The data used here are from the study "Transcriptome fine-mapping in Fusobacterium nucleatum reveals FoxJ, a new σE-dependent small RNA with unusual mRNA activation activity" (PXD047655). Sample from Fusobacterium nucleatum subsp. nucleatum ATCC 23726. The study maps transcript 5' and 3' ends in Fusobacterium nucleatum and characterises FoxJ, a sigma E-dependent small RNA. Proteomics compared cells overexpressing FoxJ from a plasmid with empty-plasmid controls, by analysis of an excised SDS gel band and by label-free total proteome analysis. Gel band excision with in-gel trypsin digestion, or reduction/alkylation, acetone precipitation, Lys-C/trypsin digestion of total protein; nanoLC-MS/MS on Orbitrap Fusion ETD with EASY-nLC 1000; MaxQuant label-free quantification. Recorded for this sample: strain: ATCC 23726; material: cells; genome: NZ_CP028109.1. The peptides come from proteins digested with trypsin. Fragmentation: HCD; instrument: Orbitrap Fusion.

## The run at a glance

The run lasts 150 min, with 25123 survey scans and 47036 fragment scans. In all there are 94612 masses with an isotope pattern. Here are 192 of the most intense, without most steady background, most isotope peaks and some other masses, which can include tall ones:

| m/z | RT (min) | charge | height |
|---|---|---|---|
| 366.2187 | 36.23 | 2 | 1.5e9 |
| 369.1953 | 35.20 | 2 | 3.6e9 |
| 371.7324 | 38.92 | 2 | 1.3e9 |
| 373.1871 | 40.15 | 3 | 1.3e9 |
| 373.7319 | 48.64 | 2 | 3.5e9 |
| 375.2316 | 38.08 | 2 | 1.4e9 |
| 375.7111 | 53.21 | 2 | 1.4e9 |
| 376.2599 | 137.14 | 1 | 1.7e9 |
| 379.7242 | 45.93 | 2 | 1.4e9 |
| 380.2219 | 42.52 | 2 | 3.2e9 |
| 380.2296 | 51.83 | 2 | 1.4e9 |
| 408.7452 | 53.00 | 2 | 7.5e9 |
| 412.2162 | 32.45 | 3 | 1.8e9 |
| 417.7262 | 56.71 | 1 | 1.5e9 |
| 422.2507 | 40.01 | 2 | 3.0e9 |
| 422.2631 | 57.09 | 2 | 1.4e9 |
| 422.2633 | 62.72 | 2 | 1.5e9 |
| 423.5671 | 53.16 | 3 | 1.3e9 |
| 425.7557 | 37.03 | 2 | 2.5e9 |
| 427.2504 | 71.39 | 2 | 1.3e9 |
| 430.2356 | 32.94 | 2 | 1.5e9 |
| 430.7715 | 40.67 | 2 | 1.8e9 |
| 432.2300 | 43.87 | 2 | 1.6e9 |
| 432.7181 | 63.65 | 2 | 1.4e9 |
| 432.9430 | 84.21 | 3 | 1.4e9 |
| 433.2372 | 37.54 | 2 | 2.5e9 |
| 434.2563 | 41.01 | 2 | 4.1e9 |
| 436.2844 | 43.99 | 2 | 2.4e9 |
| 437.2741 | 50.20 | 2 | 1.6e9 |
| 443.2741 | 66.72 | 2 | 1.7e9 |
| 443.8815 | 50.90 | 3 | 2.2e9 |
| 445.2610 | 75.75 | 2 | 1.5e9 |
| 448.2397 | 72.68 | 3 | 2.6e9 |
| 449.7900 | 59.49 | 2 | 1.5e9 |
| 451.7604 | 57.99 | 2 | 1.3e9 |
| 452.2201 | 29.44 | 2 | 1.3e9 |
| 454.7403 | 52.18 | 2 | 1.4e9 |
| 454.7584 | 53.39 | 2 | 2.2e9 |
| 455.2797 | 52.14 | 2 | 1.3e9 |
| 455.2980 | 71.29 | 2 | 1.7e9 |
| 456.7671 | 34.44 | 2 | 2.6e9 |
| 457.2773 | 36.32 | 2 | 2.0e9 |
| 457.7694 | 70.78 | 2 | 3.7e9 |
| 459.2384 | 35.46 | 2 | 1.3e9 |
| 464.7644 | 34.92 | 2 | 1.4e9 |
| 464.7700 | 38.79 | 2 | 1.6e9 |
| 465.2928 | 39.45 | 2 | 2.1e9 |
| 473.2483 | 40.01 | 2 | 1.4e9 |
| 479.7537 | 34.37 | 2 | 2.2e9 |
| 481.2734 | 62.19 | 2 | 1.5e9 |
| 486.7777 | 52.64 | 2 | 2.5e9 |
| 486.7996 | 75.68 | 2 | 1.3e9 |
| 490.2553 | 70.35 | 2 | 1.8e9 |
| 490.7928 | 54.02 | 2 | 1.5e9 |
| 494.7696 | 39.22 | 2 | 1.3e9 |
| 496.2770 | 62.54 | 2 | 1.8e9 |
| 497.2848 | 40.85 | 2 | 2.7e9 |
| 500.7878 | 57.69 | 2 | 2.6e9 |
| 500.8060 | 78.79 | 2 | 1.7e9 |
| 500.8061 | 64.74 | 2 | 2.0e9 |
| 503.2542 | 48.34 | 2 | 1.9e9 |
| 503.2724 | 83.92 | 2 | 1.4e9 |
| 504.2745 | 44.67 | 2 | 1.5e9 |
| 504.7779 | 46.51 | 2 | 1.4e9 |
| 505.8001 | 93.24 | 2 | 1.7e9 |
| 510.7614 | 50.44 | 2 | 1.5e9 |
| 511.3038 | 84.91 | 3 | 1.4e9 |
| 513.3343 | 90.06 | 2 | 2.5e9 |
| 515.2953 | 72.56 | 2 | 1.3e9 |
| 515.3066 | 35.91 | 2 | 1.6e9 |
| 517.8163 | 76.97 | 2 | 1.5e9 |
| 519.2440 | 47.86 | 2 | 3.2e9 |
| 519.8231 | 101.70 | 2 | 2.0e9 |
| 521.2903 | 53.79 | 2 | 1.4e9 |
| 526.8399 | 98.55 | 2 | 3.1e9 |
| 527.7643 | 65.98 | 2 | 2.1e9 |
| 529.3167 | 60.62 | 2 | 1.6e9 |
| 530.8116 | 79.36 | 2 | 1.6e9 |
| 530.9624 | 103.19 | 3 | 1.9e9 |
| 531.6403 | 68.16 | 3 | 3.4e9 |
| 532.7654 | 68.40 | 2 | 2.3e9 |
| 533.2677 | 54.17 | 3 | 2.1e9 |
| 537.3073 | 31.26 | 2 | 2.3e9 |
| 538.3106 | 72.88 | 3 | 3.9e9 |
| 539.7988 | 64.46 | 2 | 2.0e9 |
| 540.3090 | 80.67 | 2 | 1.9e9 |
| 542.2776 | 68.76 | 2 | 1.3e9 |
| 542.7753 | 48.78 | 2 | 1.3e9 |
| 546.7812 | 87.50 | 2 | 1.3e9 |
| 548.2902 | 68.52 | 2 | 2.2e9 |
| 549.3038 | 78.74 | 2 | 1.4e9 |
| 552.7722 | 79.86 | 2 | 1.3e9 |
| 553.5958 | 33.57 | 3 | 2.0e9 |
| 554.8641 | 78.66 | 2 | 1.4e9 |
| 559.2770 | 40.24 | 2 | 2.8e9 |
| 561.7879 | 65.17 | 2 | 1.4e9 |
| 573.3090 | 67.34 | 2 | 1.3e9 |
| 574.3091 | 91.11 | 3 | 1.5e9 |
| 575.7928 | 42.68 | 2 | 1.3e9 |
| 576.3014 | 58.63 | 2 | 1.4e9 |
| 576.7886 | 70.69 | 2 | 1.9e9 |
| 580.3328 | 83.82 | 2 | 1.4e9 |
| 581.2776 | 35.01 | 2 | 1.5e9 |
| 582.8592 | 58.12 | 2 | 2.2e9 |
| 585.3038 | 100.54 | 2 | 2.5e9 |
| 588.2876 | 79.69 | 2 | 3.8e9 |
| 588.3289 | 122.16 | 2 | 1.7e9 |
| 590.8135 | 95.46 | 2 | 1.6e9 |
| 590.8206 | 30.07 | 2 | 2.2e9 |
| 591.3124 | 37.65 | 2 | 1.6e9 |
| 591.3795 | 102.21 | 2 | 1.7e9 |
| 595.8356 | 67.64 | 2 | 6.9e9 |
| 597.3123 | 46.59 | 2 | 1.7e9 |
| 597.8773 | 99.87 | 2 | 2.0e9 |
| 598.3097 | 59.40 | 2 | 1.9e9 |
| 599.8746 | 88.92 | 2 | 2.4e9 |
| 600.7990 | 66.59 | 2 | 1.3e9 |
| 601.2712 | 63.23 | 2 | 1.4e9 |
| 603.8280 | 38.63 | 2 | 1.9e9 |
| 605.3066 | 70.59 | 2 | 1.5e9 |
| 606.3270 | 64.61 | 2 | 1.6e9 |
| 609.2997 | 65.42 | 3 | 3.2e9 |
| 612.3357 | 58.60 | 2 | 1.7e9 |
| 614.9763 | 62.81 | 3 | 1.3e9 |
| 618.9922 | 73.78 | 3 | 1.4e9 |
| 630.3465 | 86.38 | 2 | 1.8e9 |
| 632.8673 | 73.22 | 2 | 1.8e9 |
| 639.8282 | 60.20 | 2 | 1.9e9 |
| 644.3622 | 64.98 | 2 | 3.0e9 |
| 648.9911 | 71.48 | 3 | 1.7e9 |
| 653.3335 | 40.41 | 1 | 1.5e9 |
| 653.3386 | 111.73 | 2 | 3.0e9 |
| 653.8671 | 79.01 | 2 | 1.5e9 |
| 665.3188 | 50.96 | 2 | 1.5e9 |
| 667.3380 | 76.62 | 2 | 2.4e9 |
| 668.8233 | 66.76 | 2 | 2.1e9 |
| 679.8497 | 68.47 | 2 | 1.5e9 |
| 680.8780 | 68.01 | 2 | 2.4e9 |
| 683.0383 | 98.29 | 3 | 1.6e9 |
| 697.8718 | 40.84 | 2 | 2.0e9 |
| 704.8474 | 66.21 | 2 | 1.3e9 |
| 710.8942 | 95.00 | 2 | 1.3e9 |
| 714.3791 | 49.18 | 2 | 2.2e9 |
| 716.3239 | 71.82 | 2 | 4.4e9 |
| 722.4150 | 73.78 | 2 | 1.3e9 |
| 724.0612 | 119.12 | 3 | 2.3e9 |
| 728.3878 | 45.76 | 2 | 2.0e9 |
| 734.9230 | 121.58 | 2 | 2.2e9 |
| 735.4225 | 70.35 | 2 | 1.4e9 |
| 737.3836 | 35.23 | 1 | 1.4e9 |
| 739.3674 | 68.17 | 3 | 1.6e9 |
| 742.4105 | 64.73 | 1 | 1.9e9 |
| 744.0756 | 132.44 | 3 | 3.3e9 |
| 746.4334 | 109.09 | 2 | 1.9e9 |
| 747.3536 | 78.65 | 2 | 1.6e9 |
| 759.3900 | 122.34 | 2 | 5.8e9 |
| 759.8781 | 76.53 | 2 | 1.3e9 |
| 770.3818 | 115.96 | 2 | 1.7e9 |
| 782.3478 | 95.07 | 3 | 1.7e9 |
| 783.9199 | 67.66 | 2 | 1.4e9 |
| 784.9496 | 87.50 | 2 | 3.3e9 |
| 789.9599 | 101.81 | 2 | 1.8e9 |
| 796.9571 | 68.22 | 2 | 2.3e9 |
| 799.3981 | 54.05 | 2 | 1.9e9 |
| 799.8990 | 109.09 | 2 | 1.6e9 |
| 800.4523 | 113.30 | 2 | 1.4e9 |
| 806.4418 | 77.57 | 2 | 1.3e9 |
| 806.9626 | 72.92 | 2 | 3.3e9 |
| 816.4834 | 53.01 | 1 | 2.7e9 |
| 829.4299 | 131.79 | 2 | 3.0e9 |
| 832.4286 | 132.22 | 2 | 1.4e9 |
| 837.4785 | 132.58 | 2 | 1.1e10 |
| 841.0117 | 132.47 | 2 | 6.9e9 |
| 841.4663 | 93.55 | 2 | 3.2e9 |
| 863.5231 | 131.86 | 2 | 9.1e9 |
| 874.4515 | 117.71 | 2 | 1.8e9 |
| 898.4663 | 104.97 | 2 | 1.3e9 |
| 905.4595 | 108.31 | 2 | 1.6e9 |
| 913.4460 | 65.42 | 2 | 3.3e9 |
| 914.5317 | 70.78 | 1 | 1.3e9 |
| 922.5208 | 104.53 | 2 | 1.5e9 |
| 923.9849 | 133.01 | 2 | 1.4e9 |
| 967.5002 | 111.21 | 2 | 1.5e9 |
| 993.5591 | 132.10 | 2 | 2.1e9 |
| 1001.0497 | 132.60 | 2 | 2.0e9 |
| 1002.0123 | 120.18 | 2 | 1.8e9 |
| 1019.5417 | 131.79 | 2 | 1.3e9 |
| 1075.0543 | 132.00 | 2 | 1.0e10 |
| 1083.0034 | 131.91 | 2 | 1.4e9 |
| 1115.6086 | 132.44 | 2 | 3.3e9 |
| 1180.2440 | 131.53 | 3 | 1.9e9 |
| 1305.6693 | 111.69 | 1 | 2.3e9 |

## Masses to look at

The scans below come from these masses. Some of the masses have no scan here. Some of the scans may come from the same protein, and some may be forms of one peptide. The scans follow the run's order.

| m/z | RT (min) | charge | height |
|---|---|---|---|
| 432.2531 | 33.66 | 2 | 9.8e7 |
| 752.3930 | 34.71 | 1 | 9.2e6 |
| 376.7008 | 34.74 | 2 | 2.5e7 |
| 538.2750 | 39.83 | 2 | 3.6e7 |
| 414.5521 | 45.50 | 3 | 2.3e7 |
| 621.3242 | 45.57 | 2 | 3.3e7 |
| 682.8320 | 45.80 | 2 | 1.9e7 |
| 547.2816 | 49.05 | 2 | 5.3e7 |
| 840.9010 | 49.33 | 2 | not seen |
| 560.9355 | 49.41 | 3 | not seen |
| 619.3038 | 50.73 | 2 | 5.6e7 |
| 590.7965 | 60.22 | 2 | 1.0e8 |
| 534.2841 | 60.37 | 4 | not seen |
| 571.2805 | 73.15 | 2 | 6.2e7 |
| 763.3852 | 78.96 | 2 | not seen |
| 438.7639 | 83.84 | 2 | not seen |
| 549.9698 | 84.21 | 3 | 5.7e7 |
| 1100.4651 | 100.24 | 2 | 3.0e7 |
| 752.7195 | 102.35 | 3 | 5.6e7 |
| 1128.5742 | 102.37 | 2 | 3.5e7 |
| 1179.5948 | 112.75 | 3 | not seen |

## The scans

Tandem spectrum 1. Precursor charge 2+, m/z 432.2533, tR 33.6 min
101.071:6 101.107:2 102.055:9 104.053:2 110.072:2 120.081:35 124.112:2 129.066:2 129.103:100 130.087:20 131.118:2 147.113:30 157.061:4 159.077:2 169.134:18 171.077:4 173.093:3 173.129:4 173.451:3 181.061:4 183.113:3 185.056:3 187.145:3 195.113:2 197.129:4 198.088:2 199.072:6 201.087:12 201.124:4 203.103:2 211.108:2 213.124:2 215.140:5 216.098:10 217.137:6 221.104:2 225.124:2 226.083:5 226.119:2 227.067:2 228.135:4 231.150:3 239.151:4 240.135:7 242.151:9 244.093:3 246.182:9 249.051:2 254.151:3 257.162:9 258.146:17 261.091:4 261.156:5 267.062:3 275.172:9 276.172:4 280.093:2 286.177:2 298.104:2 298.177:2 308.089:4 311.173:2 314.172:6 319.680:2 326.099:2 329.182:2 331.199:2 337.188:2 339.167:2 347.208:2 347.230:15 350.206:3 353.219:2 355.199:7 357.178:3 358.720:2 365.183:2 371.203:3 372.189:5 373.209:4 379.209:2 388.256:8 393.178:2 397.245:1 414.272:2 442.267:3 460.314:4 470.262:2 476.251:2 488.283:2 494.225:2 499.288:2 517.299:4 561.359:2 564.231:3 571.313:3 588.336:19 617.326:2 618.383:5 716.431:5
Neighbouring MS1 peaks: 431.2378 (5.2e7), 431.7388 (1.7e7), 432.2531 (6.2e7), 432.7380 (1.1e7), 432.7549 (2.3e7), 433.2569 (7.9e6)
Likeliest peptide: FKAEIQK, probability 0.99
Protein: Organic solvent tolerance protein OstA (HMPREF0397_0253, D5RAL8)
Labelled peaks: 101.07 -> Imm-Q | 101.11 -> Imm-K | 102.06 -> Imm-E | 120.08 -> Imm-F | 129.10 -> y_1-H2O | 130.09 -> y_1-NH3 | 147.11 -> y_1 | 257.16 -> y_2-H2O | 258.15 -> y_2-NH3 | 275.17 -> y_2 | 276.17 -> b_2 | 311.17 -> internal-KAE-H2O | 314.17 -> internal-AEI | 329.18 -> internal-KAE | 347.21 -> b_3 | 350.21 -> y_6-NH3^2+ | 358.72 -> y_6^2+ | 388.26 -> y_3 | 442.27 -> internal-KAEI | 476.25 -> b_4 | 499.29 -> y_4-H2O | 517.30 -> y_4 | 588.34 -> y_5 | 716.43 -> y_6

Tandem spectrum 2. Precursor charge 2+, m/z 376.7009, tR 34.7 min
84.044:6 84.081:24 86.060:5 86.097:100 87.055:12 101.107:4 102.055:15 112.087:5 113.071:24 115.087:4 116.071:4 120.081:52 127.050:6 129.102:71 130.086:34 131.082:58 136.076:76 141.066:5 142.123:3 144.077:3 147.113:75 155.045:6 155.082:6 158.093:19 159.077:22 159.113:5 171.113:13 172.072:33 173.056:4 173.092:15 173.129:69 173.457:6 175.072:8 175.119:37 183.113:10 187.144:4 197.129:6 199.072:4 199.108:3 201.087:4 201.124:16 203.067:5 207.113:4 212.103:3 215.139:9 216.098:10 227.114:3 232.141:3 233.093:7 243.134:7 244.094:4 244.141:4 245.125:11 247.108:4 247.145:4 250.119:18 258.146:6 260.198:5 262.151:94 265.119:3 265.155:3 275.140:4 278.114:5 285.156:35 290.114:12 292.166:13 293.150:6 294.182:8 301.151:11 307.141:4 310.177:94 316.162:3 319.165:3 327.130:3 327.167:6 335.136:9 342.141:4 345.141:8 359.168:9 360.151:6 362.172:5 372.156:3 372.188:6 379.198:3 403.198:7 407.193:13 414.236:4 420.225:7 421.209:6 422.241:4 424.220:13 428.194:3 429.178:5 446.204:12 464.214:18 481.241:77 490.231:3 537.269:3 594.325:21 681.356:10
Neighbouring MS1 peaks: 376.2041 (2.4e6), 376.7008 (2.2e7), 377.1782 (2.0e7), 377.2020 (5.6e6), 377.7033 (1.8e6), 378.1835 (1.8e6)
Likeliest peptide: ASLGNYK, probability 0.99
Protein: Organic solvent tolerance protein OstA (HMPREF0397_0253, D5RAL8)
Labelled peaks: 84.08 -> Imm-K-NH3 | 86.10 -> Imm-L/I | 87.06 -> Imm-N | 101.11 -> Imm-K | 129.10 -> y_1-H2O | 130.09 -> y_1-NH3 | 131.08 -> a_2 | 136.08 -> Imm-Y | 141.07 -> b_2-H2O | 144.08 -> internal-GN-CO | 147.11 -> y_1 | 159.08 -> b_2 | 171.11 -> internal-LG | 172.07 -> internal-GN | 173.13 -> internal-SL-CO | 183.11 -> internal-SL-H2O | 201.12 -> internal-SL | 250.12 -> internal-NY-CO | 258.15 -> internal-SLG | 278.11 -> internal-NY | 285.16 -> internal-LGN | 292.17 -> y_2-H2O | 293.15 -> y_2-NH3 | 310.18 -> y_2 | 335.14 -> internal-GNY | 372.19 -> internal-SLGN | 407.19 -> y_3-NH3 | 424.22 -> y_3 | 464.21 -> y_4-NH3 | 481.24 -> y_4 | 594.33 -> y_5 | 681.36 -> y_6

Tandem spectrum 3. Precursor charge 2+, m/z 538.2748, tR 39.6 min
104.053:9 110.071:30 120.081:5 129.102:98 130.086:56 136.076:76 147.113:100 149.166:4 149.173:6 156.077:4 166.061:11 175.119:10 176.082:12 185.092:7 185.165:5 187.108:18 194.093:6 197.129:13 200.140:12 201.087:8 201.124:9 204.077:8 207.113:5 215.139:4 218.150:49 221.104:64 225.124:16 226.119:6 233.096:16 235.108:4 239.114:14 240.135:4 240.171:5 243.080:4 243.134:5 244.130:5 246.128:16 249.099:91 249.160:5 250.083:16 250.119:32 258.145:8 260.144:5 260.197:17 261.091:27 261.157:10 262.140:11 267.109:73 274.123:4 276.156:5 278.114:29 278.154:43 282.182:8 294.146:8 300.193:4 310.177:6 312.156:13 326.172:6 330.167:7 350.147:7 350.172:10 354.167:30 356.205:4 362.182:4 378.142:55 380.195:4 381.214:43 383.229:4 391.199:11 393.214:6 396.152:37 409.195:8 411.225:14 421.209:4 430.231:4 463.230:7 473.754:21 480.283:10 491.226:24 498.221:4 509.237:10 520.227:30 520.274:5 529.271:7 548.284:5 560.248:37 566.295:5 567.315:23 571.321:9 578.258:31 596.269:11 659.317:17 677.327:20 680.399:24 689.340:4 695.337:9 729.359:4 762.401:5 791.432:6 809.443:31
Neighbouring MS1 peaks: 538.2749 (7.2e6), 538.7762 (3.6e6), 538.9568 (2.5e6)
Likeliest peptide: EHELSVYAK, probability 0.99
Protein: Organic solvent tolerance protein OstA (HMPREF0397_0253, D5RAL8)
Labelled peaks: 110.07 -> Imm-H | 129.10 -> y_1-H2O | 130.09 -> y_1-NH3 | 136.08 -> Imm-Y | 147.11 -> y_1 | 187.11 -> internal-SV | 200.14 -> y_2-H2O | 201.12 -> y_2-NH3 | 207.11 -> internal-YA-CO | 215.14 -> internal-EL-CO | 218.15 -> y_2 | 225.12 -> internal-EL-H2O | 235.11 -> internal-YA | 239.11 -> a_2 | 243.13 -> internal-EL | 249.10 -> b_2-H2O | 267.11 -> b_2 | 282.18 -> internal-LSV-H2O | 300.19 -> internal-LSV | 312.16 -> internal-ELS-H2O | 330.17 -> internal-ELS | 350.17 -> internal-SVY | 362.18 -> internal-HEL-H2O | 378.14 -> b_3-H2O | 380.20 -> internal-HEL | 381.21 -> y_3 | 396.15 -> b_3 | 421.21 -> internal-SVYA | 473.75 -> y_8^2+ | 480.28 -> y_4 | 491.23 -> b_4-H2O | 509.24 -> b_4 | 529.27 -> precursor-H2O^2+ | 567.32 -> y_5 | 578.26 -> b_5-H2O | 596.27 -> b_5 | 677.33 -> b_6-H2O | 680.40 -> y_6 | 695.34 -> b_6 | 791.43 -> y_7-H2O | 809.44 -> y_7

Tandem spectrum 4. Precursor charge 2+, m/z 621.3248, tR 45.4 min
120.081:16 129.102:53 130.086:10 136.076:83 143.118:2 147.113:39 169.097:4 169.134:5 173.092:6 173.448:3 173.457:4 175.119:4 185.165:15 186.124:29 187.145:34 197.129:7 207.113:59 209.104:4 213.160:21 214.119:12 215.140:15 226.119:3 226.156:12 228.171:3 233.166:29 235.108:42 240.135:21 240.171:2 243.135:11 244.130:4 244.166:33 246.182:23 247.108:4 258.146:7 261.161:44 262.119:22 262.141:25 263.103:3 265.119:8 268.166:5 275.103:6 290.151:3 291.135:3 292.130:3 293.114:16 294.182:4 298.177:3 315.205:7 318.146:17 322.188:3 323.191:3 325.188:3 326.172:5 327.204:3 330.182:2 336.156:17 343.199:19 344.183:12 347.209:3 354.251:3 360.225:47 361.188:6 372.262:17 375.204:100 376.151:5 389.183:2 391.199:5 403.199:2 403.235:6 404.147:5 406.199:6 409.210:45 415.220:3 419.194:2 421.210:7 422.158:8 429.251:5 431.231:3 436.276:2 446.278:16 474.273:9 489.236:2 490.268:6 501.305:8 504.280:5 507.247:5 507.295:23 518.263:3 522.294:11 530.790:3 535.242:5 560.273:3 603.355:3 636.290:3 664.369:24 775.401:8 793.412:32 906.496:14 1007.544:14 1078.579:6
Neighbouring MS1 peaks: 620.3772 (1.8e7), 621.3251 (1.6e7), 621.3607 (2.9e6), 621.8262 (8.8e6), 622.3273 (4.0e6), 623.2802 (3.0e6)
Likeliest peptide: YATLEYEKPK, probability 0.99
Protein: Organic solvent tolerance protein OstA (HMPREF0397_0253, D5RAL8)
Labelled peaks: 129.10 -> y_1-H2O | 130.09 -> y_1-NH3 | 136.08 -> Imm-Y | 147.11 -> y_1 | 207.11 -> a_2 | 226.16 -> y_2-H2O | 235.11 -> b_2 | 244.17 -> y_2 | 318.15 -> b_3-H2O | 326.17 -> internal-TLE-H2O | 336.16 -> b_3 | 344.18 -> internal-TLE | 354.25 -> y_3-H2O | 372.26 -> y_3 | 403.20 -> internal-YEK-H2O | 404.15 -> internal-EYE-H2O | 406.20 -> internal-LEY | 415.22 -> internal-ATLE | 421.21 -> internal-YEK | 422.16 -> internal-EYE | 431.23 -> b_4-H2O | 501.31 -> y_4 | 504.28 -> y_8^2+ | 507.25 -> internal-TLEY | 518.26 -> internal-YEKP | 530.79 -> y_9-H2O^2+ | 535.24 -> internal-LEYE | 560.27 -> b_5-H2O | 664.37 -> y_5 | 775.40 -> y_6-H2O | 793.41 -> y_6 | 906.50 -> y_7 | 1007.54 -> y_8 | 1078.58 -> y_9

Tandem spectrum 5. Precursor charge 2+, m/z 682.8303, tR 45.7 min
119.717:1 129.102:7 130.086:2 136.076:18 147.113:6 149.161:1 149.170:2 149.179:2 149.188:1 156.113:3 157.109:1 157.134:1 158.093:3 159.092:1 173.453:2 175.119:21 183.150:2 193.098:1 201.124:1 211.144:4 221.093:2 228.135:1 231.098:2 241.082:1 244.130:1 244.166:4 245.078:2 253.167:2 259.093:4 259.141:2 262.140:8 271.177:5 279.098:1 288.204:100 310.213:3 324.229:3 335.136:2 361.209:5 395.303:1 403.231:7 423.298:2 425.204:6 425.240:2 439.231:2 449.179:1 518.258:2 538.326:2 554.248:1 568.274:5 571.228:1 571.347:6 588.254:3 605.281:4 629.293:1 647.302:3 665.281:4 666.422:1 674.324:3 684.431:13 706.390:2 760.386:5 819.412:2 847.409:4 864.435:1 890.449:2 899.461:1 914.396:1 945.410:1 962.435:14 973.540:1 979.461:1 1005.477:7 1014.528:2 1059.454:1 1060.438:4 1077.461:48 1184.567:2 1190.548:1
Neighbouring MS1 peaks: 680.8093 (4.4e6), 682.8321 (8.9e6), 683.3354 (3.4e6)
Likeliest peptide: YGNNRIEDDIR, probability 0.99
Protein: Organic solvent tolerance protein OstA (HMPREF0397_0253, D5RAL8)
Labelled peaks: 136.08 -> Imm-Y | 157.11 -> y_1-H2O | 158.09 -> y_1-NH3 | 175.12 -> y_1 | 193.10 -> a_2 | 221.09 -> b_2 | 245.08 -> internal-ED | 271.18 -> y_2-NH3 | 288.20 -> y_2 | 335.14 -> b_3 | 403.23 -> y_3 | 449.18 -> b_4 | 518.26 -> y_4 | 588.25 -> b_5-NH3 | 605.28 -> b_5 | 629.29 -> y_5-H2O | 647.30 -> y_5 | 674.32 -> precursor-NH3^2+ | 760.39 -> y_6 | 819.41 -> a_7 | 847.41 -> b_7 | 899.46 -> y_7-NH3 | 945.41 -> b_8-NH3 | 962.44 -> b_8 | 1059.45 -> b_9-H2O | 1060.44 -> b_9-NH3 | 1077.46 -> b_9 | 1184.57 -> y_10-NH3 | 1190.55 -> b_10

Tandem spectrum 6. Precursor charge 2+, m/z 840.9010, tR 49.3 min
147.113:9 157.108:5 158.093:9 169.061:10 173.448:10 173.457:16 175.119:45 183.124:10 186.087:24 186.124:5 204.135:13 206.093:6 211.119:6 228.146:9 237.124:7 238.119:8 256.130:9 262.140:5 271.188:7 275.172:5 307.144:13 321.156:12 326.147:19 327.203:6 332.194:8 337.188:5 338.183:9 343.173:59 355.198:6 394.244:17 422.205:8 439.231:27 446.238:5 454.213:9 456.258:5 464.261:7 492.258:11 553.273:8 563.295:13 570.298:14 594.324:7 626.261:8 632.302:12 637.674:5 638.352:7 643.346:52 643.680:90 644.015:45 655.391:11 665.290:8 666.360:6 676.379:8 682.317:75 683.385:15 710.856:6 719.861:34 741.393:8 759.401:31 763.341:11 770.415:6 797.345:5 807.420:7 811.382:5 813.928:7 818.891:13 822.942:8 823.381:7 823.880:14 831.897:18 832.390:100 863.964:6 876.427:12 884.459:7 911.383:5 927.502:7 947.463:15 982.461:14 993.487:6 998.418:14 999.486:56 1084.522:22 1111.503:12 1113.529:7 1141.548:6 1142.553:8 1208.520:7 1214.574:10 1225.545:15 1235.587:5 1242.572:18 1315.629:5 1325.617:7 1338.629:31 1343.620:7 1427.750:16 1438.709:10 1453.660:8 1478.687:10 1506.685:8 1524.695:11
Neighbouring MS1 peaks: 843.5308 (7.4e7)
Likeliest peptide: RADLNLSNDNETYR, probability 0.99
Protein: Organic solvent tolerance protein OstA (HMPREF0397_0253, D5RAL8)
Labelled peaks: 157.11 -> y_1-H2O | 158.09 -> y_1-NH3 | 175.12 -> y_1 | 211.12 -> b_2-NH3 | 228.15 -> b_2 | 321.16 -> y_2-NH3 | 326.15 -> b_3-NH3 | 338.18 -> y_2 | 343.17 -> b_3 | 422.21 -> y_3-NH3 | 439.23 -> y_3 | 456.26 -> b_4 | 553.27 -> b_5-NH3 | 570.30 -> b_5 | 655.39 -> a_6 | 665.29 -> y_5-NH3 | 666.36 -> b_6-NH3 | 682.32 -> y_5 | 683.39 -> b_6 | 770.42 -> b_7 | 797.35 -> y_6 | 831.90 -> precursor-H2O^2+ | 832.39 -> precursor-NH3^2+ | 884.46 -> b_8 | 911.38 -> y_7 | 982.46 -> b_9-NH3 | 998.42 -> y_8 | 999.49 -> b_9 | 1111.50 -> y_9 | 1113.53 -> b_10 | 1208.52 -> y_10-NH3 | 1214.57 -> a_11 | 1225.55 -> y_10 | 1242.57 -> b_11 | 1315.63 -> a_12 | 1325.62 -> b_12-H2O | 1338.63 -> y_11 | 1343.62 -> b_12 | 1453.66 -> y_12 | 1478.69 -> a_13 | 1506.69 -> b_13 | 1524.70 -> y_13

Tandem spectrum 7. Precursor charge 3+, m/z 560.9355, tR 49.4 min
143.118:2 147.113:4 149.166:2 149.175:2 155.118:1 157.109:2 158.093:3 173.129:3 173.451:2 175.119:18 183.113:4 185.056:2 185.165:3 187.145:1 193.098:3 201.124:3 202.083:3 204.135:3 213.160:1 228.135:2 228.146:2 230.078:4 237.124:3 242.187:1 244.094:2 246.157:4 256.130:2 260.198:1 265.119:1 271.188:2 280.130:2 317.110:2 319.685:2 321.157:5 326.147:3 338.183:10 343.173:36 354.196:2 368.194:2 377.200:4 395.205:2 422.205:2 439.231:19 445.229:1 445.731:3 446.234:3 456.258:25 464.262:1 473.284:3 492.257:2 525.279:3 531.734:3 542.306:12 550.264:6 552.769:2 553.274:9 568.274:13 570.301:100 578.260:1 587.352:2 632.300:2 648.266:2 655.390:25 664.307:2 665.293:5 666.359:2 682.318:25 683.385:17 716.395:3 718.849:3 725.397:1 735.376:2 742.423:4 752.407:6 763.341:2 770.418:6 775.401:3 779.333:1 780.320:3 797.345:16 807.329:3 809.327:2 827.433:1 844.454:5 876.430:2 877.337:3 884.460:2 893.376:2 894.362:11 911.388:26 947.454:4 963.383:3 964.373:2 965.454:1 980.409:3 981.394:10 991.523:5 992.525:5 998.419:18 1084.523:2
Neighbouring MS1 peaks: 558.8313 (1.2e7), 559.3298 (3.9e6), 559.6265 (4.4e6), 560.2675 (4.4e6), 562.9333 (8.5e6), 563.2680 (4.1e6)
The same neutral mass as scan 6, at another charge and at about the same time. The peaks in common include that scan's b_8, y_1, y_2, y_3, y_5, y_6, y_7 and y_8.
Likeliest peptide: RADLNLSNDNETYR, probability 0.99
Protein: Organic solvent tolerance protein OstA (HMPREF0397_0253, D5RAL8)
Labelled peaks: 157.11 -> y_1-H2O | 158.09 -> y_1-NH3 | 173.13 -> internal-LS-CO | 175.12 -> y_1 | 183.11 -> internal-LS-H2O | 201.12 -> internal-LS | 202.08 -> internal-SN | 228.14 -> internal-LN | 228.15 -> b_2 | 230.08 -> internal-ND | 237.12 -> internal-TY-CO | 244.09 -> internal-NE | 265.12 -> internal-TY | 317.11 -> internal-SND | 321.16 -> y_2-NH3 | 326.15 -> b_3-NH3 | 338.18 -> y_2 | 343.17 -> b_3 | 377.20 -> b_7-NH3^2+ | 422.21 -> y_3-NH3 | 439.23 -> y_3 | 456.26 -> b_4 | 542.31 -> a_5 | 550.26 -> y_4-H2O | 553.27 -> b_5-NH3 | 568.27 -> y_4 | 570.30 -> b_5 | 655.39 -> a_6 | 664.31 -> y_5-H2O | 665.29 -> y_5-NH3 | 666.36 -> b_6-NH3 | 682.32 -> y_5 | 683.39 -> b_6 | 742.42 -> a_7 | 752.41 -> b_7-H2O | 770.42 -> b_7 | 779.33 -> y_6-H2O | 780.32 -> y_6-NH3 | 797.35 -> y_6 | 884.46 -> b_8 | 893.38 -> y_7-H2O | 894.36 -> y_7-NH3 | 911.39 -> y_7 | 980.41 -> y_8-H2O | 981.39 -> y_8-NH3 | 998.42 -> y_8
Probably mixed in: LKPGTVHALMGENGAGK [z=3] - 147.11 -> y_1 | 204.14 -> y_2 | 242.19 -> b_2 | 446.23 -> y_5 | 632.30 -> y_7 | 763.34 -> y_8 | 876.43 -> y_9 | 1084.52 -> y_11

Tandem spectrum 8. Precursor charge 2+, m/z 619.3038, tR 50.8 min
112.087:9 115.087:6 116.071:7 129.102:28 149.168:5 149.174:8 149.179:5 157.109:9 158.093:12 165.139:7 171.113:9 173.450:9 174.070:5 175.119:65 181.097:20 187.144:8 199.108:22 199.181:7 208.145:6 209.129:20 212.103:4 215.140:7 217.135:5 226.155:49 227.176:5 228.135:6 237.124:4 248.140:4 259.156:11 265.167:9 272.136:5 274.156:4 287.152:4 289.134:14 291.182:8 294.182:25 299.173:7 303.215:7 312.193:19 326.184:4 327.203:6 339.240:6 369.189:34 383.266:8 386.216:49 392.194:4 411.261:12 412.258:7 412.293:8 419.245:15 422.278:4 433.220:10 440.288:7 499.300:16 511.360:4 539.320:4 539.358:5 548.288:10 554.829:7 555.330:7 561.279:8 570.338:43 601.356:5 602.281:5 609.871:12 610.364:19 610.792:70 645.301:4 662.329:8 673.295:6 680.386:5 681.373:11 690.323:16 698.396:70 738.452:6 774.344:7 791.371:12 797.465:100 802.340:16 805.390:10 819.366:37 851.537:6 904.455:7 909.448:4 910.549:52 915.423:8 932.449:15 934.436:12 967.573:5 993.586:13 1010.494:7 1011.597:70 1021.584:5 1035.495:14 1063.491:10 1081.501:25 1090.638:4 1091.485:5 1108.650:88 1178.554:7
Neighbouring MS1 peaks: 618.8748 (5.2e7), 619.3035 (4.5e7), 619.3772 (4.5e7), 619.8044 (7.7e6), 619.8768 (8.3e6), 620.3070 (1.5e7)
Likeliest peptide: RFEQEELMR, probability 0.99
Protein: Organic solvent tolerance protein OstA (HMPREF0397_0253, D5RAL8)
Labelled peaks: 112.09 -> Imm-R-NH3 | 157.11 -> y_1-H2O | 158.09 -> y_1-NH3 | 175.12 -> y_1 | 272.14 -> b_4-H2O^2+ | 287.15 -> b_2-NH3 | 289.13 -> y_2-NH3 | 419.25 -> y_3 | 433.22 -> b_3 | 548.29 -> y_4 | 561.28 -> b_4 | 610.79 -> precursor-NH3^2+ | 662.33 -> a_5 | 673.30 -> b_5-NH3 | 690.32 -> b_5 | 791.37 -> a_6 | 802.34 -> b_6-NH3 | 805.39 -> y_6 | 819.37 -> b_6 | 904.46 -> a_7 | 915.42 -> b_7-NH3 | 932.45 -> b_7 | 934.44 -> y_7 | 1035.50 -> a_8 | 1063.49 -> b_8 | 1081.50 -> y_8
Probably mixed in: KPTIVQAIPNR [z=2] - 226.16 -> b_2 | 327.20 -> b_3 | 386.22 -> y_3 | 440.29 -> b_4 | 499.30 -> y_4 | 539.36 -> b_5 | 570.34 -> y_5 | 698.40 -> y_6 | 738.45 -> b_7 | 797.47 -> y_7 | 851.54 -> b_8 | 910.55 -> y_8 | 1011.60 -> y_9 | 1108.65 -> y_10

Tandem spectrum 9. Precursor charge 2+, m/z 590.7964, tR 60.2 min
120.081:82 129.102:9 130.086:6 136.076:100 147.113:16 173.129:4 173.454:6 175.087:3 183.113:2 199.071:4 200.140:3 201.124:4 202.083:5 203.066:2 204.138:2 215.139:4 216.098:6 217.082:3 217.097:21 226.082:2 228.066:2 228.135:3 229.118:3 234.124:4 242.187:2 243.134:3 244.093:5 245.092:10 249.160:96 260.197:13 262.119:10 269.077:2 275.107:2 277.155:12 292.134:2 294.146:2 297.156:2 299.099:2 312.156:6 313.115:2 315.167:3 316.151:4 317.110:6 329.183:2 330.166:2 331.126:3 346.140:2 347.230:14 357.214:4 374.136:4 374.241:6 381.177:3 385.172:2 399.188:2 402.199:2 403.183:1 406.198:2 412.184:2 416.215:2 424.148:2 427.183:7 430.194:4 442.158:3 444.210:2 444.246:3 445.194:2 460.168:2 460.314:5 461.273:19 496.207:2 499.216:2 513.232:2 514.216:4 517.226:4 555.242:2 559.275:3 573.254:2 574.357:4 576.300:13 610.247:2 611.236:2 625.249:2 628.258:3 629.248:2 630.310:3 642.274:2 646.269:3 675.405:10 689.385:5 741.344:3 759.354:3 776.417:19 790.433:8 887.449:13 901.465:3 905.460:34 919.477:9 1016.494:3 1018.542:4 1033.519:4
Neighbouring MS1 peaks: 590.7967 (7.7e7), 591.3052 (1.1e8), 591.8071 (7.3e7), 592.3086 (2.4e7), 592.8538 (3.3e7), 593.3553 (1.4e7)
Likeliest peptide: FNEDTNLSLK, probability 0.99
Protein: Organic solvent tolerance protein OstA (HMPREF0397_0253, D5RAL8)
Labelled peaks: 120.08 -> Imm-F | 129.10 -> y_1-H2O | 130.09 -> y_1-NH3 | 147.11 -> y_1 | 234.12 -> a_2 | 242.19 -> y_2-H2O | 245.09 -> b_2-NH3 | 260.20 -> y_2 | 262.12 -> b_2 | 297.16 -> internal-NLS-H2O | 313.12 -> internal-DTN-H2O | 315.17 -> internal-NLS | 329.18 -> internal-TNL | 331.13 -> internal-DTN | 347.23 -> y_3 | 374.14 -> b_3-NH3 | 416.22 -> internal-TNLS | 444.21 -> internal-DTNL | 460.17 -> internal-NEDT | 460.31 -> y_4 | 574.36 -> y_5 | 675.41 -> y_6 | 790.43 -> y_7 | 901.47 -> y_8-H2O | 919.48 -> y_8 | 1016.49 -> y_9-NH3 | 1033.52 -> y_9
Probably mixed in: YIESLDSNIK [z=2] - 277.16 -> b_2 | 374.24 -> y_3 | 406.20 -> b_3 | 461.27 -> y_4 | 576.30 -> y_5 | 689.39 -> y_6 | 776.42 -> y_7 | 905.46 -> y_8 | 1018.54 -> y_9

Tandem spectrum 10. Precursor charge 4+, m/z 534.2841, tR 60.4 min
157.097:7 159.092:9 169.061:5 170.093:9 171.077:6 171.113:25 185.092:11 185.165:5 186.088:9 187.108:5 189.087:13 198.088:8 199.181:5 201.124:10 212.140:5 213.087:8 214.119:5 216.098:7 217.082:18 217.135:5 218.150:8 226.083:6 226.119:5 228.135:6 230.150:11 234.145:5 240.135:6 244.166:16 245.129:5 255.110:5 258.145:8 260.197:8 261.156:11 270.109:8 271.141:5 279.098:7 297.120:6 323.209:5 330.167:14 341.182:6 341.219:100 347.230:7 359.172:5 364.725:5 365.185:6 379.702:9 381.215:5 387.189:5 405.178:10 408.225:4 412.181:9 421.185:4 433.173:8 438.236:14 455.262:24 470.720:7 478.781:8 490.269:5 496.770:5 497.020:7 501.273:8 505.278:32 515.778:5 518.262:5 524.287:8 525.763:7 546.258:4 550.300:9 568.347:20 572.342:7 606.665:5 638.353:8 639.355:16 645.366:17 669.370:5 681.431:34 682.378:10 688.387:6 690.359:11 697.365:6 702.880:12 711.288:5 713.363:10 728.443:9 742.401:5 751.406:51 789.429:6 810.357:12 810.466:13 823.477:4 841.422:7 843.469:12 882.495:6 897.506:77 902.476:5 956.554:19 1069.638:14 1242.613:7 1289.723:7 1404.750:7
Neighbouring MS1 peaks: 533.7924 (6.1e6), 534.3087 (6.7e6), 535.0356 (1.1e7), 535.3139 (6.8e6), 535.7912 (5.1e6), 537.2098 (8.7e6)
Likeliest peptide: GGTTSTKPDGYLLDRPSQLK, probability 0.99
Protein: Organic solvent tolerance protein OstA (HMPREF0397_0253, D5RAL8)
Labelled peaks: 198.09 -> b_3-H2O | 216.10 -> b_3 | 260.20 -> y_2 | 364.73 -> y_6^2+ | 478.78 -> y_8^2+ | 501.27 -> y_13^3+ | 572.34 -> y_5 | 606.67 -> y_16^3+ | 645.37 -> y_11^2+ | 702.88 -> y_12^2+ | 728.44 -> y_6 | 742.40 -> y_13-H2O^2+ | 751.41 -> y_13^2+ | 843.47 -> y_7 | 956.55 -> y_8 | 1069.64 -> y_9 | 1289.72 -> y_11 | 1404.75 -> y_12

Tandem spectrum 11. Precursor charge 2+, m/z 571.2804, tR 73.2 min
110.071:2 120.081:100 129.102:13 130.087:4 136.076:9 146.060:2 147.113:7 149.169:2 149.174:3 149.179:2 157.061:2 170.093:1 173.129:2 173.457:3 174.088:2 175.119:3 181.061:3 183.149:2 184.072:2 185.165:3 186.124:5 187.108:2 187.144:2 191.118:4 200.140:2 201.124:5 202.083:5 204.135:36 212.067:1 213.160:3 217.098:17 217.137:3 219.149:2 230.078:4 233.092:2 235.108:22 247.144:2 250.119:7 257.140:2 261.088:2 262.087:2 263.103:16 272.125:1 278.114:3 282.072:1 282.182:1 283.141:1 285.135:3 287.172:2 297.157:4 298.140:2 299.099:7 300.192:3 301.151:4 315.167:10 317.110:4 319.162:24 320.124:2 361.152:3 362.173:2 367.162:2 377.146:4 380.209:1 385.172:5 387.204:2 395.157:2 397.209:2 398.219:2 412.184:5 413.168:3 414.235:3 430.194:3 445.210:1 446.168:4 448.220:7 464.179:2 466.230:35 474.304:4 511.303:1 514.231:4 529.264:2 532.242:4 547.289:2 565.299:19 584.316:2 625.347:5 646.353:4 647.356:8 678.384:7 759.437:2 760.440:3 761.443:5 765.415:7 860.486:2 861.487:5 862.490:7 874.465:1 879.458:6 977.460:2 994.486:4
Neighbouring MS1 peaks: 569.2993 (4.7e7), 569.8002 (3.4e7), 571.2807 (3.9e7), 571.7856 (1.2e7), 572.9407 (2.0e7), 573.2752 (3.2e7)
Likeliest peptide: FDNSLVFDGK, probability 0.99
Protein: Organic solvent tolerance protein OstA (HMPREF0397_0253, D5RAL8)
Labelled peaks: 120.08 -> Imm-F | 129.10 -> y_1-H2O | 130.09 -> y_1-NH3 | 147.11 -> y_1 | 173.13 -> internal-SL-CO | 174.09 -> internal-NS-CO | 184.07 -> internal-NS-H2O | 185.17 -> internal-LV-CO | 186.12 -> y_2-H2O | 187.11 -> y_2-NH3 | 201.12 -> internal-SL | 202.08 -> internal-NS | 204.14 -> y_2 | 213.16 -> internal-LV | 219.15 -> internal-VF-CO | 230.08 -> internal-DN | 235.11 -> a_2 | 247.14 -> internal-VF | 263.10 -> b_2 | 282.18 -> internal-SLV-H2O | 297.16 -> internal-NSL-H2O | 299.10 -> internal-DNS-H2O | 300.19 -> internal-SLV | 301.15 -> y_3-H2O | 315.17 -> internal-NSL | 317.11 -> internal-DNS | 319.16 -> y_3 | 320.12 -> internal-FDG | 362.17 -> internal-VFD | 377.15 -> b_3 | 414.24 -> internal-NSLV | 430.19 -> internal-DNSL | 446.17 -> b_4-H2O | 448.22 -> y_4-H2O | 464.18 -> b_4 | 466.23 -> y_4 | 547.29 -> y_5-H2O | 565.30 -> y_5 | 678.38 -> y_6 | 765.42 -> y_7 | 879.46 -> y_8 | 977.46 -> y_9-NH3 | 994.49 -> y_9
Probably mixed in: HFILNPLIDNEQKK [z=3] - 285.14 -> b_2 | 398.22 -> b_3 | 511.30 -> b_4 | 625.35 -> b_5 | 646.35 -> y_5 | 874.47 -> y_7

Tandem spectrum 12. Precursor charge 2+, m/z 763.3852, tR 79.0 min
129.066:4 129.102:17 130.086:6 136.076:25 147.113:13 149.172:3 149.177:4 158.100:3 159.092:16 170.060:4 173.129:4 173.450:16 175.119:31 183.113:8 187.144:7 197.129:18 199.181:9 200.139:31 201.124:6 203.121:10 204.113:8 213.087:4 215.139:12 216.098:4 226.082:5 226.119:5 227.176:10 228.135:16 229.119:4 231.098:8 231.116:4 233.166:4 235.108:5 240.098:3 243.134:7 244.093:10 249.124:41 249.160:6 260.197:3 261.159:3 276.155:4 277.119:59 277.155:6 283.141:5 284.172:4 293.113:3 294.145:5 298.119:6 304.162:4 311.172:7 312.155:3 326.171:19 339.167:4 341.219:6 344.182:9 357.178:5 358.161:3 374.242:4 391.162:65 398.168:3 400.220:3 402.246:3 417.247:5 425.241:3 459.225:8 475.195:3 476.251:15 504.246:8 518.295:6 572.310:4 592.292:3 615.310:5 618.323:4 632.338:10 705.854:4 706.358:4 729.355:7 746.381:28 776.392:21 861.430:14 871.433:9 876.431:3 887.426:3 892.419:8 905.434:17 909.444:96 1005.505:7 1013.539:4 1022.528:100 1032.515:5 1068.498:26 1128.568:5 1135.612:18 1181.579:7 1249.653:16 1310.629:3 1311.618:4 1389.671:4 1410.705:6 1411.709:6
Likeliest peptide: FENIIYNNTLER, probability 0.99
Protein: Organic solvent tolerance protein OstA (HMPREF0397_0253, D5RAL8)
Labelled peaks: 136.08 -> Imm-Y | 175.12 -> y_1 | 187.14 -> internal-TL-CO | 197.13 -> internal-TL-H2O | 199.18 -> internal-II-CO | 200.14 -> internal-NI-CO | 215.14 -> internal-TL | 216.10 -> internal-NT | 226.08 -> internal-EN-H2O | 227.18 -> internal-II | 228.14 -> internal-NI | 243.13 -> internal-LE | 244.09 -> internal-EN | 249.12 -> a_2 | 249.16 -> internal-IY-CO | 277.12 -> b_2 | 277.16 -> internal-IY | 304.16 -> y_2 | 326.17 -> internal-TLE-H2O | 339.17 -> internal-ENI-H2O | 341.22 -> internal-NII | 344.18 -> internal-TLE | 357.18 -> internal-ENI | 391.16 -> b_3 | 400.22 -> y_3-NH3 | 417.25 -> y_3 | 476.25 -> a_4 | 504.25 -> b_4 | 518.30 -> y_4 | 615.31 -> y_5-NH3 | 632.34 -> y_5 | 729.36 -> y_6-NH3 | 746.38 -> y_6 | 876.43 -> b_7-H2O | 892.42 -> y_7-NH3 | 909.44 -> y_7 | 1005.51 -> y_8-NH3 | 1022.53 -> y_8 | 1135.61 -> y_9 | 1249.65 -> y_10

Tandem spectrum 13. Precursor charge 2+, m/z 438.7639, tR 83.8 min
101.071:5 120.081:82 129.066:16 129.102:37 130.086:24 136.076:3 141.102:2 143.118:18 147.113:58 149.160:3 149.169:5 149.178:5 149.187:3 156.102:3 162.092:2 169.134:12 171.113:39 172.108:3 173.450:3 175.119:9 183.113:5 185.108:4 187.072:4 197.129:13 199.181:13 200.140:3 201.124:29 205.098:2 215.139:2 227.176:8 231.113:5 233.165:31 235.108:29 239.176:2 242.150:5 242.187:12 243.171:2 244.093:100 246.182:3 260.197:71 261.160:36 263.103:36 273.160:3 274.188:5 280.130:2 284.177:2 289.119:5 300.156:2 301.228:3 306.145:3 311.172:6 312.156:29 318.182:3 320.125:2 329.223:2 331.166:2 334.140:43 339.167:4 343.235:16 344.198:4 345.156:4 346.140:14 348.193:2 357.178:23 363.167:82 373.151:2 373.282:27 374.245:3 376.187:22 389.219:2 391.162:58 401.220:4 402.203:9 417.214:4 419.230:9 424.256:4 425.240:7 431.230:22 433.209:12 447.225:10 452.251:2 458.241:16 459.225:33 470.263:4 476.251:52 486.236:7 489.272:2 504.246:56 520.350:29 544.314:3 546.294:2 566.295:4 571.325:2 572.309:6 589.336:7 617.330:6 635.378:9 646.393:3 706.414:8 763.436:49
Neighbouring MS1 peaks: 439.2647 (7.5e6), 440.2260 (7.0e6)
Likeliest peptide: IGADFLLK, probability 0.99
Protein: Organic solvent tolerance protein OstA (HMPREF0397_0253, D5RAL8)
Labelled peaks: 120.08 -> Imm-F | 129.10 -> y_1-H2O | 130.09 -> y_1-NH3 | 143.12 -> a_2 | 147.11 -> y_1 | 171.11 -> b_2 | 242.15 -> b_3 | 242.19 -> y_2-H2O | 243.17 -> y_2-NH3 | 244.09 -> internal-GAD | 260.20 -> y_2 | 334.14 -> internal-ADF | 339.17 -> b_4-H2O | 357.18 -> b_4 | 373.28 -> y_3 | 374.25 -> internal-FLL | 376.19 -> internal-DFL | 391.16 -> internal-GADF | 447.23 -> internal-ADFL | 476.25 -> a_5 | 486.24 -> b_5-H2O | 489.27 -> internal-DFLL | 504.25 -> b_5 | 520.35 -> y_4 | 589.34 -> a_6 | 617.33 -> b_6 | 635.38 -> y_5 | 706.41 -> y_6 | 763.44 -> y_7

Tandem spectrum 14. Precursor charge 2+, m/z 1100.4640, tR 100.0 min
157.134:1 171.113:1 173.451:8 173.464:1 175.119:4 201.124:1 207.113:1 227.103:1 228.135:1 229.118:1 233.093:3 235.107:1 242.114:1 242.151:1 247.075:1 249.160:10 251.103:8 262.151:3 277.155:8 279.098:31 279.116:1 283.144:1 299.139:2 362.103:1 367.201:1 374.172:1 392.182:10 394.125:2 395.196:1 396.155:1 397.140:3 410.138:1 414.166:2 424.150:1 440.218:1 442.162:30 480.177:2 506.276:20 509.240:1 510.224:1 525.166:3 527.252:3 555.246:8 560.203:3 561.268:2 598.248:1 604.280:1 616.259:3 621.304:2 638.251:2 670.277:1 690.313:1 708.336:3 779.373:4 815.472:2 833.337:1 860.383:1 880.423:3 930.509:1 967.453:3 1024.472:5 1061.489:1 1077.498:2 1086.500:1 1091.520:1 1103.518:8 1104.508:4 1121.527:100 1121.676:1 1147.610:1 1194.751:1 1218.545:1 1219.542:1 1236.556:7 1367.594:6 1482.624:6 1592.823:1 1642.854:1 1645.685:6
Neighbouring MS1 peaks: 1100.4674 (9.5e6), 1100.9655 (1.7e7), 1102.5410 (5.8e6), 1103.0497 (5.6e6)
Likeliest peptide: YDYLYDMDPGSTASDLMSR, probability 0.99
Protein: Organic solvent tolerance protein OstA (HMPREF0397_0253, D5RAL8)
Labelled peaks: 175.12 -> y_1 | 201.12 -> internal-DL-CO | 229.12 -> internal-DL | 242.11 -> internal-PGS | 247.08 -> internal-DM | 249.16 -> internal-YL-CO | 251.10 -> a_2 | 262.15 -> y_2 | 277.16 -> internal-YL | 279.10 -> b_2 | 362.10 -> internal-DMD | 392.18 -> internal-DYL | 410.14 -> internal-YDM | 414.17 -> a_3 | 424.15 -> b_3-H2O | 440.22 -> internal-YLY | 442.16 -> b_3 | 506.28 -> y_4 | 525.17 -> internal-YDMD | 527.25 -> a_4 | 555.25 -> b_4 | 561.27 -> y_11^2+ | 604.28 -> y_5-NH3 | 621.30 -> y_5 | 708.34 -> y_6 | 779.37 -> y_7 | 833.34 -> b_6 | 880.42 -> y_8 | 967.45 -> y_9 | 1024.47 -> y_10 | 1103.52 -> y_11-H2O | 1104.51 -> y_11-NH3 | 1121.53 -> y_11 | 1218.55 -> y_12-H2O | 1219.54 -> y_12-H2O isotope | 1236.56 -> y_12 | 1367.59 -> y_13 | 1482.62 -> y_14 | 1645.69 -> y_15

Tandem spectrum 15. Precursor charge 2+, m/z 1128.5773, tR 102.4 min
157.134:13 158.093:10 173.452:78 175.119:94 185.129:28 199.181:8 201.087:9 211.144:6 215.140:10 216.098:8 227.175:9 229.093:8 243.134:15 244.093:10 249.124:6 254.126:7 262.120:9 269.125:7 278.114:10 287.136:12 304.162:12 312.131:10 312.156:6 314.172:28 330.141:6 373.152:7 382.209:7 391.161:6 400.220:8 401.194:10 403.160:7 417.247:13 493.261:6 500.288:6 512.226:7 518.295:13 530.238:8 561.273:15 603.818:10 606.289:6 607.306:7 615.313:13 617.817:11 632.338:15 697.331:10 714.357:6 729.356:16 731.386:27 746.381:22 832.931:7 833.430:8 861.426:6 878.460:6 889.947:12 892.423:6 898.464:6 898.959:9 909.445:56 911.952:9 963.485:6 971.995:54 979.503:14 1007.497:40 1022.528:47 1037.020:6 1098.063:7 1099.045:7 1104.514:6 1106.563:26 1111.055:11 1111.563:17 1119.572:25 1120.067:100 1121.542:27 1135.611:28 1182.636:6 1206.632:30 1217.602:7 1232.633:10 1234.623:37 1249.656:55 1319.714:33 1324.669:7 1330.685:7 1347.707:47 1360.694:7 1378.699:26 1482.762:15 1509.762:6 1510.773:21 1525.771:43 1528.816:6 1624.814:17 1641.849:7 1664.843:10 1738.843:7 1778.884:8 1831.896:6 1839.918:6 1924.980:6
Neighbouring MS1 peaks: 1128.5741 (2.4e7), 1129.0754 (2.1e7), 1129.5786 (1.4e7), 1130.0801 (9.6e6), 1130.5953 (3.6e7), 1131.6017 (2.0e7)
Compared with scan 12, the neutral mass is about 730.38 Da heavier. The peaks in common include scan 12's y_3, y_4, y_5, y_6, y_7, y_8, y_9 and y_10. Moved by the same mass: scan 12's b_2 to 1007.50 (b_8 here), b_3 to 1121.54 (b_9 here), b_4 to 1234.62 (b_10 here).
Likeliest peptide: LAEFNRFENIIYNNTLER, probability 0.99
Protein: Organic solvent tolerance protein OstA (HMPREF0397_0253, D5RAL8)
Labelled peaks: 157.13 -> a_2 | 158.09 -> y_1-NH3 | 175.12 -> y_1 | 185.13 -> b_2 | 199.18 -> internal-II-CO | 201.09 -> internal-AE | 215.14 -> internal-TL | 216.10 -> internal-NT | 227.18 -> internal-II | 229.09 -> internal-NN | 243.13 -> internal-LE | 244.09 -> internal-EN | 262.12 -> internal-FN | 278.11 -> internal-YN | 287.14 -> y_2-NH3 | 304.16 -> y_2 | 312.13 -> internal-NNT-H2O | 314.17 -> b_3 | 330.14 -> internal-NNT | 373.15 -> internal-EFN-H2O | 391.16 -> internal-EFN | 400.22 -> y_3-NH3 | 417.25 -> y_3 | 500.29 -> y_4-H2O | 518.30 -> y_4 | 561.27 -> b_9^2+ | 615.31 -> y_5-NH3 | 617.82 -> b_10^2+ | 632.34 -> y_5 | 714.36 -> b_6-NH3 | 729.36 -> y_6-NH3 | 731.39 -> b_6 | 746.38 -> y_6 | 832.93 -> y_13-NH3^2+ | 833.43 -> y_13-NH3^2+ isotope | 861.43 -> b_7-NH3 | 878.46 -> b_7 | 889.95 -> y_14-NH3^2+ | 892.42 -> y_7-NH3 | 898.46 -> y_14^2+ | 898.96 -> y_14^2+ isotope | 909.45 -> y_7 | 911.95 -> b_15-NH3^2+ | 963.49 -> y_15-NH3^2+ | 972.00 -> y_15^2+ | 979.50 -> a_8 | 1007.50 -> b_8 | 1022.53 -> y_8 | 1104.51 -> b_9-NH3 | 1119.57 -> precursor-H2O^2+ | 1120.07 -> precursor-NH3^2+ | 1121.54 -> b_9 | 1135.61 -> y_9 | 1206.63 -> a_10 | 1217.60 -> b_10-NH3 | 1232.63 -> y_10-NH3 | 1234.62 -> b_10 | 1249.66 -> y_10 | 1319.71 -> a_11 | 1330.69 -> b_11-NH3 | 1347.71 -> b_11 | 1360.69 -> y_11-H2O | 1378.70 -> y_11 | 1510.77 -> b_12 | 1525.77 -> y_12 | 1624.81 -> b_13 | 1664.84 -> y_13-NH3 | 1778.88 -> y_14-NH3 | 1839.92 -> b_15 | 1924.98 -> y_15-H2O

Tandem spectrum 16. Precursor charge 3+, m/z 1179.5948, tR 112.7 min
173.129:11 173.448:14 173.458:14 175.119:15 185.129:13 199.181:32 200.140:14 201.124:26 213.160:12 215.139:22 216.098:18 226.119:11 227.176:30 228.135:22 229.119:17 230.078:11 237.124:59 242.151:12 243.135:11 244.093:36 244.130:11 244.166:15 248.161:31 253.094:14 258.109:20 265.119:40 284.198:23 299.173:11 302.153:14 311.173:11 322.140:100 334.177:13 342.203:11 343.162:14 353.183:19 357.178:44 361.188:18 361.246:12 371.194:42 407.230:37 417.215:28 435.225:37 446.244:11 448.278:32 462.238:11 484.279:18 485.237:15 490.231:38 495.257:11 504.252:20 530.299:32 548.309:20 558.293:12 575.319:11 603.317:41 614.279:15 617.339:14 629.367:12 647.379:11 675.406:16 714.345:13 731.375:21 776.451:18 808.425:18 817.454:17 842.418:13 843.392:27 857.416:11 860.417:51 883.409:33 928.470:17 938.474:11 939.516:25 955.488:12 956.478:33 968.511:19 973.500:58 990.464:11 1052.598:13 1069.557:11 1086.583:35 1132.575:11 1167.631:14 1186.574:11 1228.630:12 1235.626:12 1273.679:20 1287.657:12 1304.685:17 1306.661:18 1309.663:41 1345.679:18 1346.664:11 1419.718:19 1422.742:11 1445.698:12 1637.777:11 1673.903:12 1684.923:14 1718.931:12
Likeliest peptide: TYGLLVYDKIDDISYGSTIDHDLYTNLSLTK, probability 0.99
Protein: Organic solvent tolerance protein OstA (HMPREF0397_0253, D5RAL8)
Labelled peaks: 237.12 -> a_2 | 248.16 -> y_2 | 265.12 -> b_2 | 284.20 -> internal-GLL | 322.14 -> b_3 | 334.18 -> internal-YGL | 361.25 -> y_3 | 407.23 -> a_4 | 417.22 -> b_4-H2O | 435.23 -> b_4 | 448.28 -> y_4 | 530.30 -> b_5-H2O | 548.31 -> b_5 | 575.32 -> b_10-NH3^2+ | 629.37 -> b_6-H2O | 647.38 -> b_6 | 675.41 -> y_6 | 776.45 -> y_7 | 808.43 -> y_14-H2O^2+ | 939.52 -> y_8 | 1052.60 -> y_9 | 1167.63 -> y_10 | 1287.66 -> y_11-NH3 | 1304.69 -> y_11 | 1306.66 -> y_23^2+ | 1419.72 -> y_12 | 1445.70 -> y_25^2+

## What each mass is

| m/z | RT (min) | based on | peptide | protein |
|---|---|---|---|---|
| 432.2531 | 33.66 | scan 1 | FKAEIQK | Organic solvent tolerance protein OstA (D5RAL8) |
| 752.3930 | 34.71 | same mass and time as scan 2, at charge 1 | ASLGNYK | Organic solvent tolerance protein OstA (D5RAL8) |
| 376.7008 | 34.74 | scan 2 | ASLGNYK | Organic solvent tolerance protein OstA (D5RAL8) |
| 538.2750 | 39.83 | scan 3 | EHELSVYAK | Organic solvent tolerance protein OstA (D5RAL8) |
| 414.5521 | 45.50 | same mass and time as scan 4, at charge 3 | YATLEYEKPK | Organic solvent tolerance protein OstA (D5RAL8) |
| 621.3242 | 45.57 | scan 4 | YATLEYEKPK | Organic solvent tolerance protein OstA (D5RAL8) |
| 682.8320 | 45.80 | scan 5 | YGNNRIEDDIR | Organic solvent tolerance protein OstA (D5RAL8) |
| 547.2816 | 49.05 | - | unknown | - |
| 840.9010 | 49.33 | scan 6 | RADLNLSNDNETYR | Organic solvent tolerance protein OstA (D5RAL8) |
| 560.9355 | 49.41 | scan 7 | RADLNLSNDNETYR | Organic solvent tolerance protein OstA (D5RAL8) |
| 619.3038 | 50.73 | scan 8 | RFEQEELMR | Organic solvent tolerance protein OstA (D5RAL8) |
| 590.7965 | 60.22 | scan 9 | FNEDTNLSLK | Organic solvent tolerance protein OstA (D5RAL8) |
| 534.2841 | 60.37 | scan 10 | GGTTSTKPDGYLLDRPSQLK | Organic solvent tolerance protein OstA (D5RAL8) |
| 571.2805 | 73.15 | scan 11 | FDNSLVFDGK | Organic solvent tolerance protein OstA (D5RAL8) |
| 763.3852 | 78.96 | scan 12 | FENIIYNNTLER | Organic solvent tolerance protein OstA (D5RAL8) |
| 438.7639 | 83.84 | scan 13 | IGADFLLK | Organic solvent tolerance protein OstA (D5RAL8) |
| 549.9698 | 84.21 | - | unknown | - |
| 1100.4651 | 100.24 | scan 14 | YDYLYDMDPGSTASDLMSR | Organic solvent tolerance protein OstA (D5RAL8) |
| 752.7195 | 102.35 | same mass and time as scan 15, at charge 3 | LAEFNRFENIIYNNTLER | Organic solvent tolerance protein OstA (D5RAL8) |
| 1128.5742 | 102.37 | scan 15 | LAEFNRFENIIYNNTLER | Organic solvent tolerance protein OstA (D5RAL8) |
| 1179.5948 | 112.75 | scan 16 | TYGLLVYDKIDDISYGSTIDHDLYTNLSLTK | Organic solvent tolerance protein OstA (D5RAL8) |

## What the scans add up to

- Scans 1, 2, 3, 4, 5, 6, 7, 8, 9, 10, 11, 12, 13, 14, 15 and 16: 15 peptides of Organic solvent tolerance protein OstA (HMPREF0397_0253, D5RAL8). These scans cover residues 395-425, 436-454, 458-465, 525-531, 567-598, 689-695, 718-727, 762-771, 896-906, 921-939, 1047-1055 and 1146-1165 of its 1168 residues.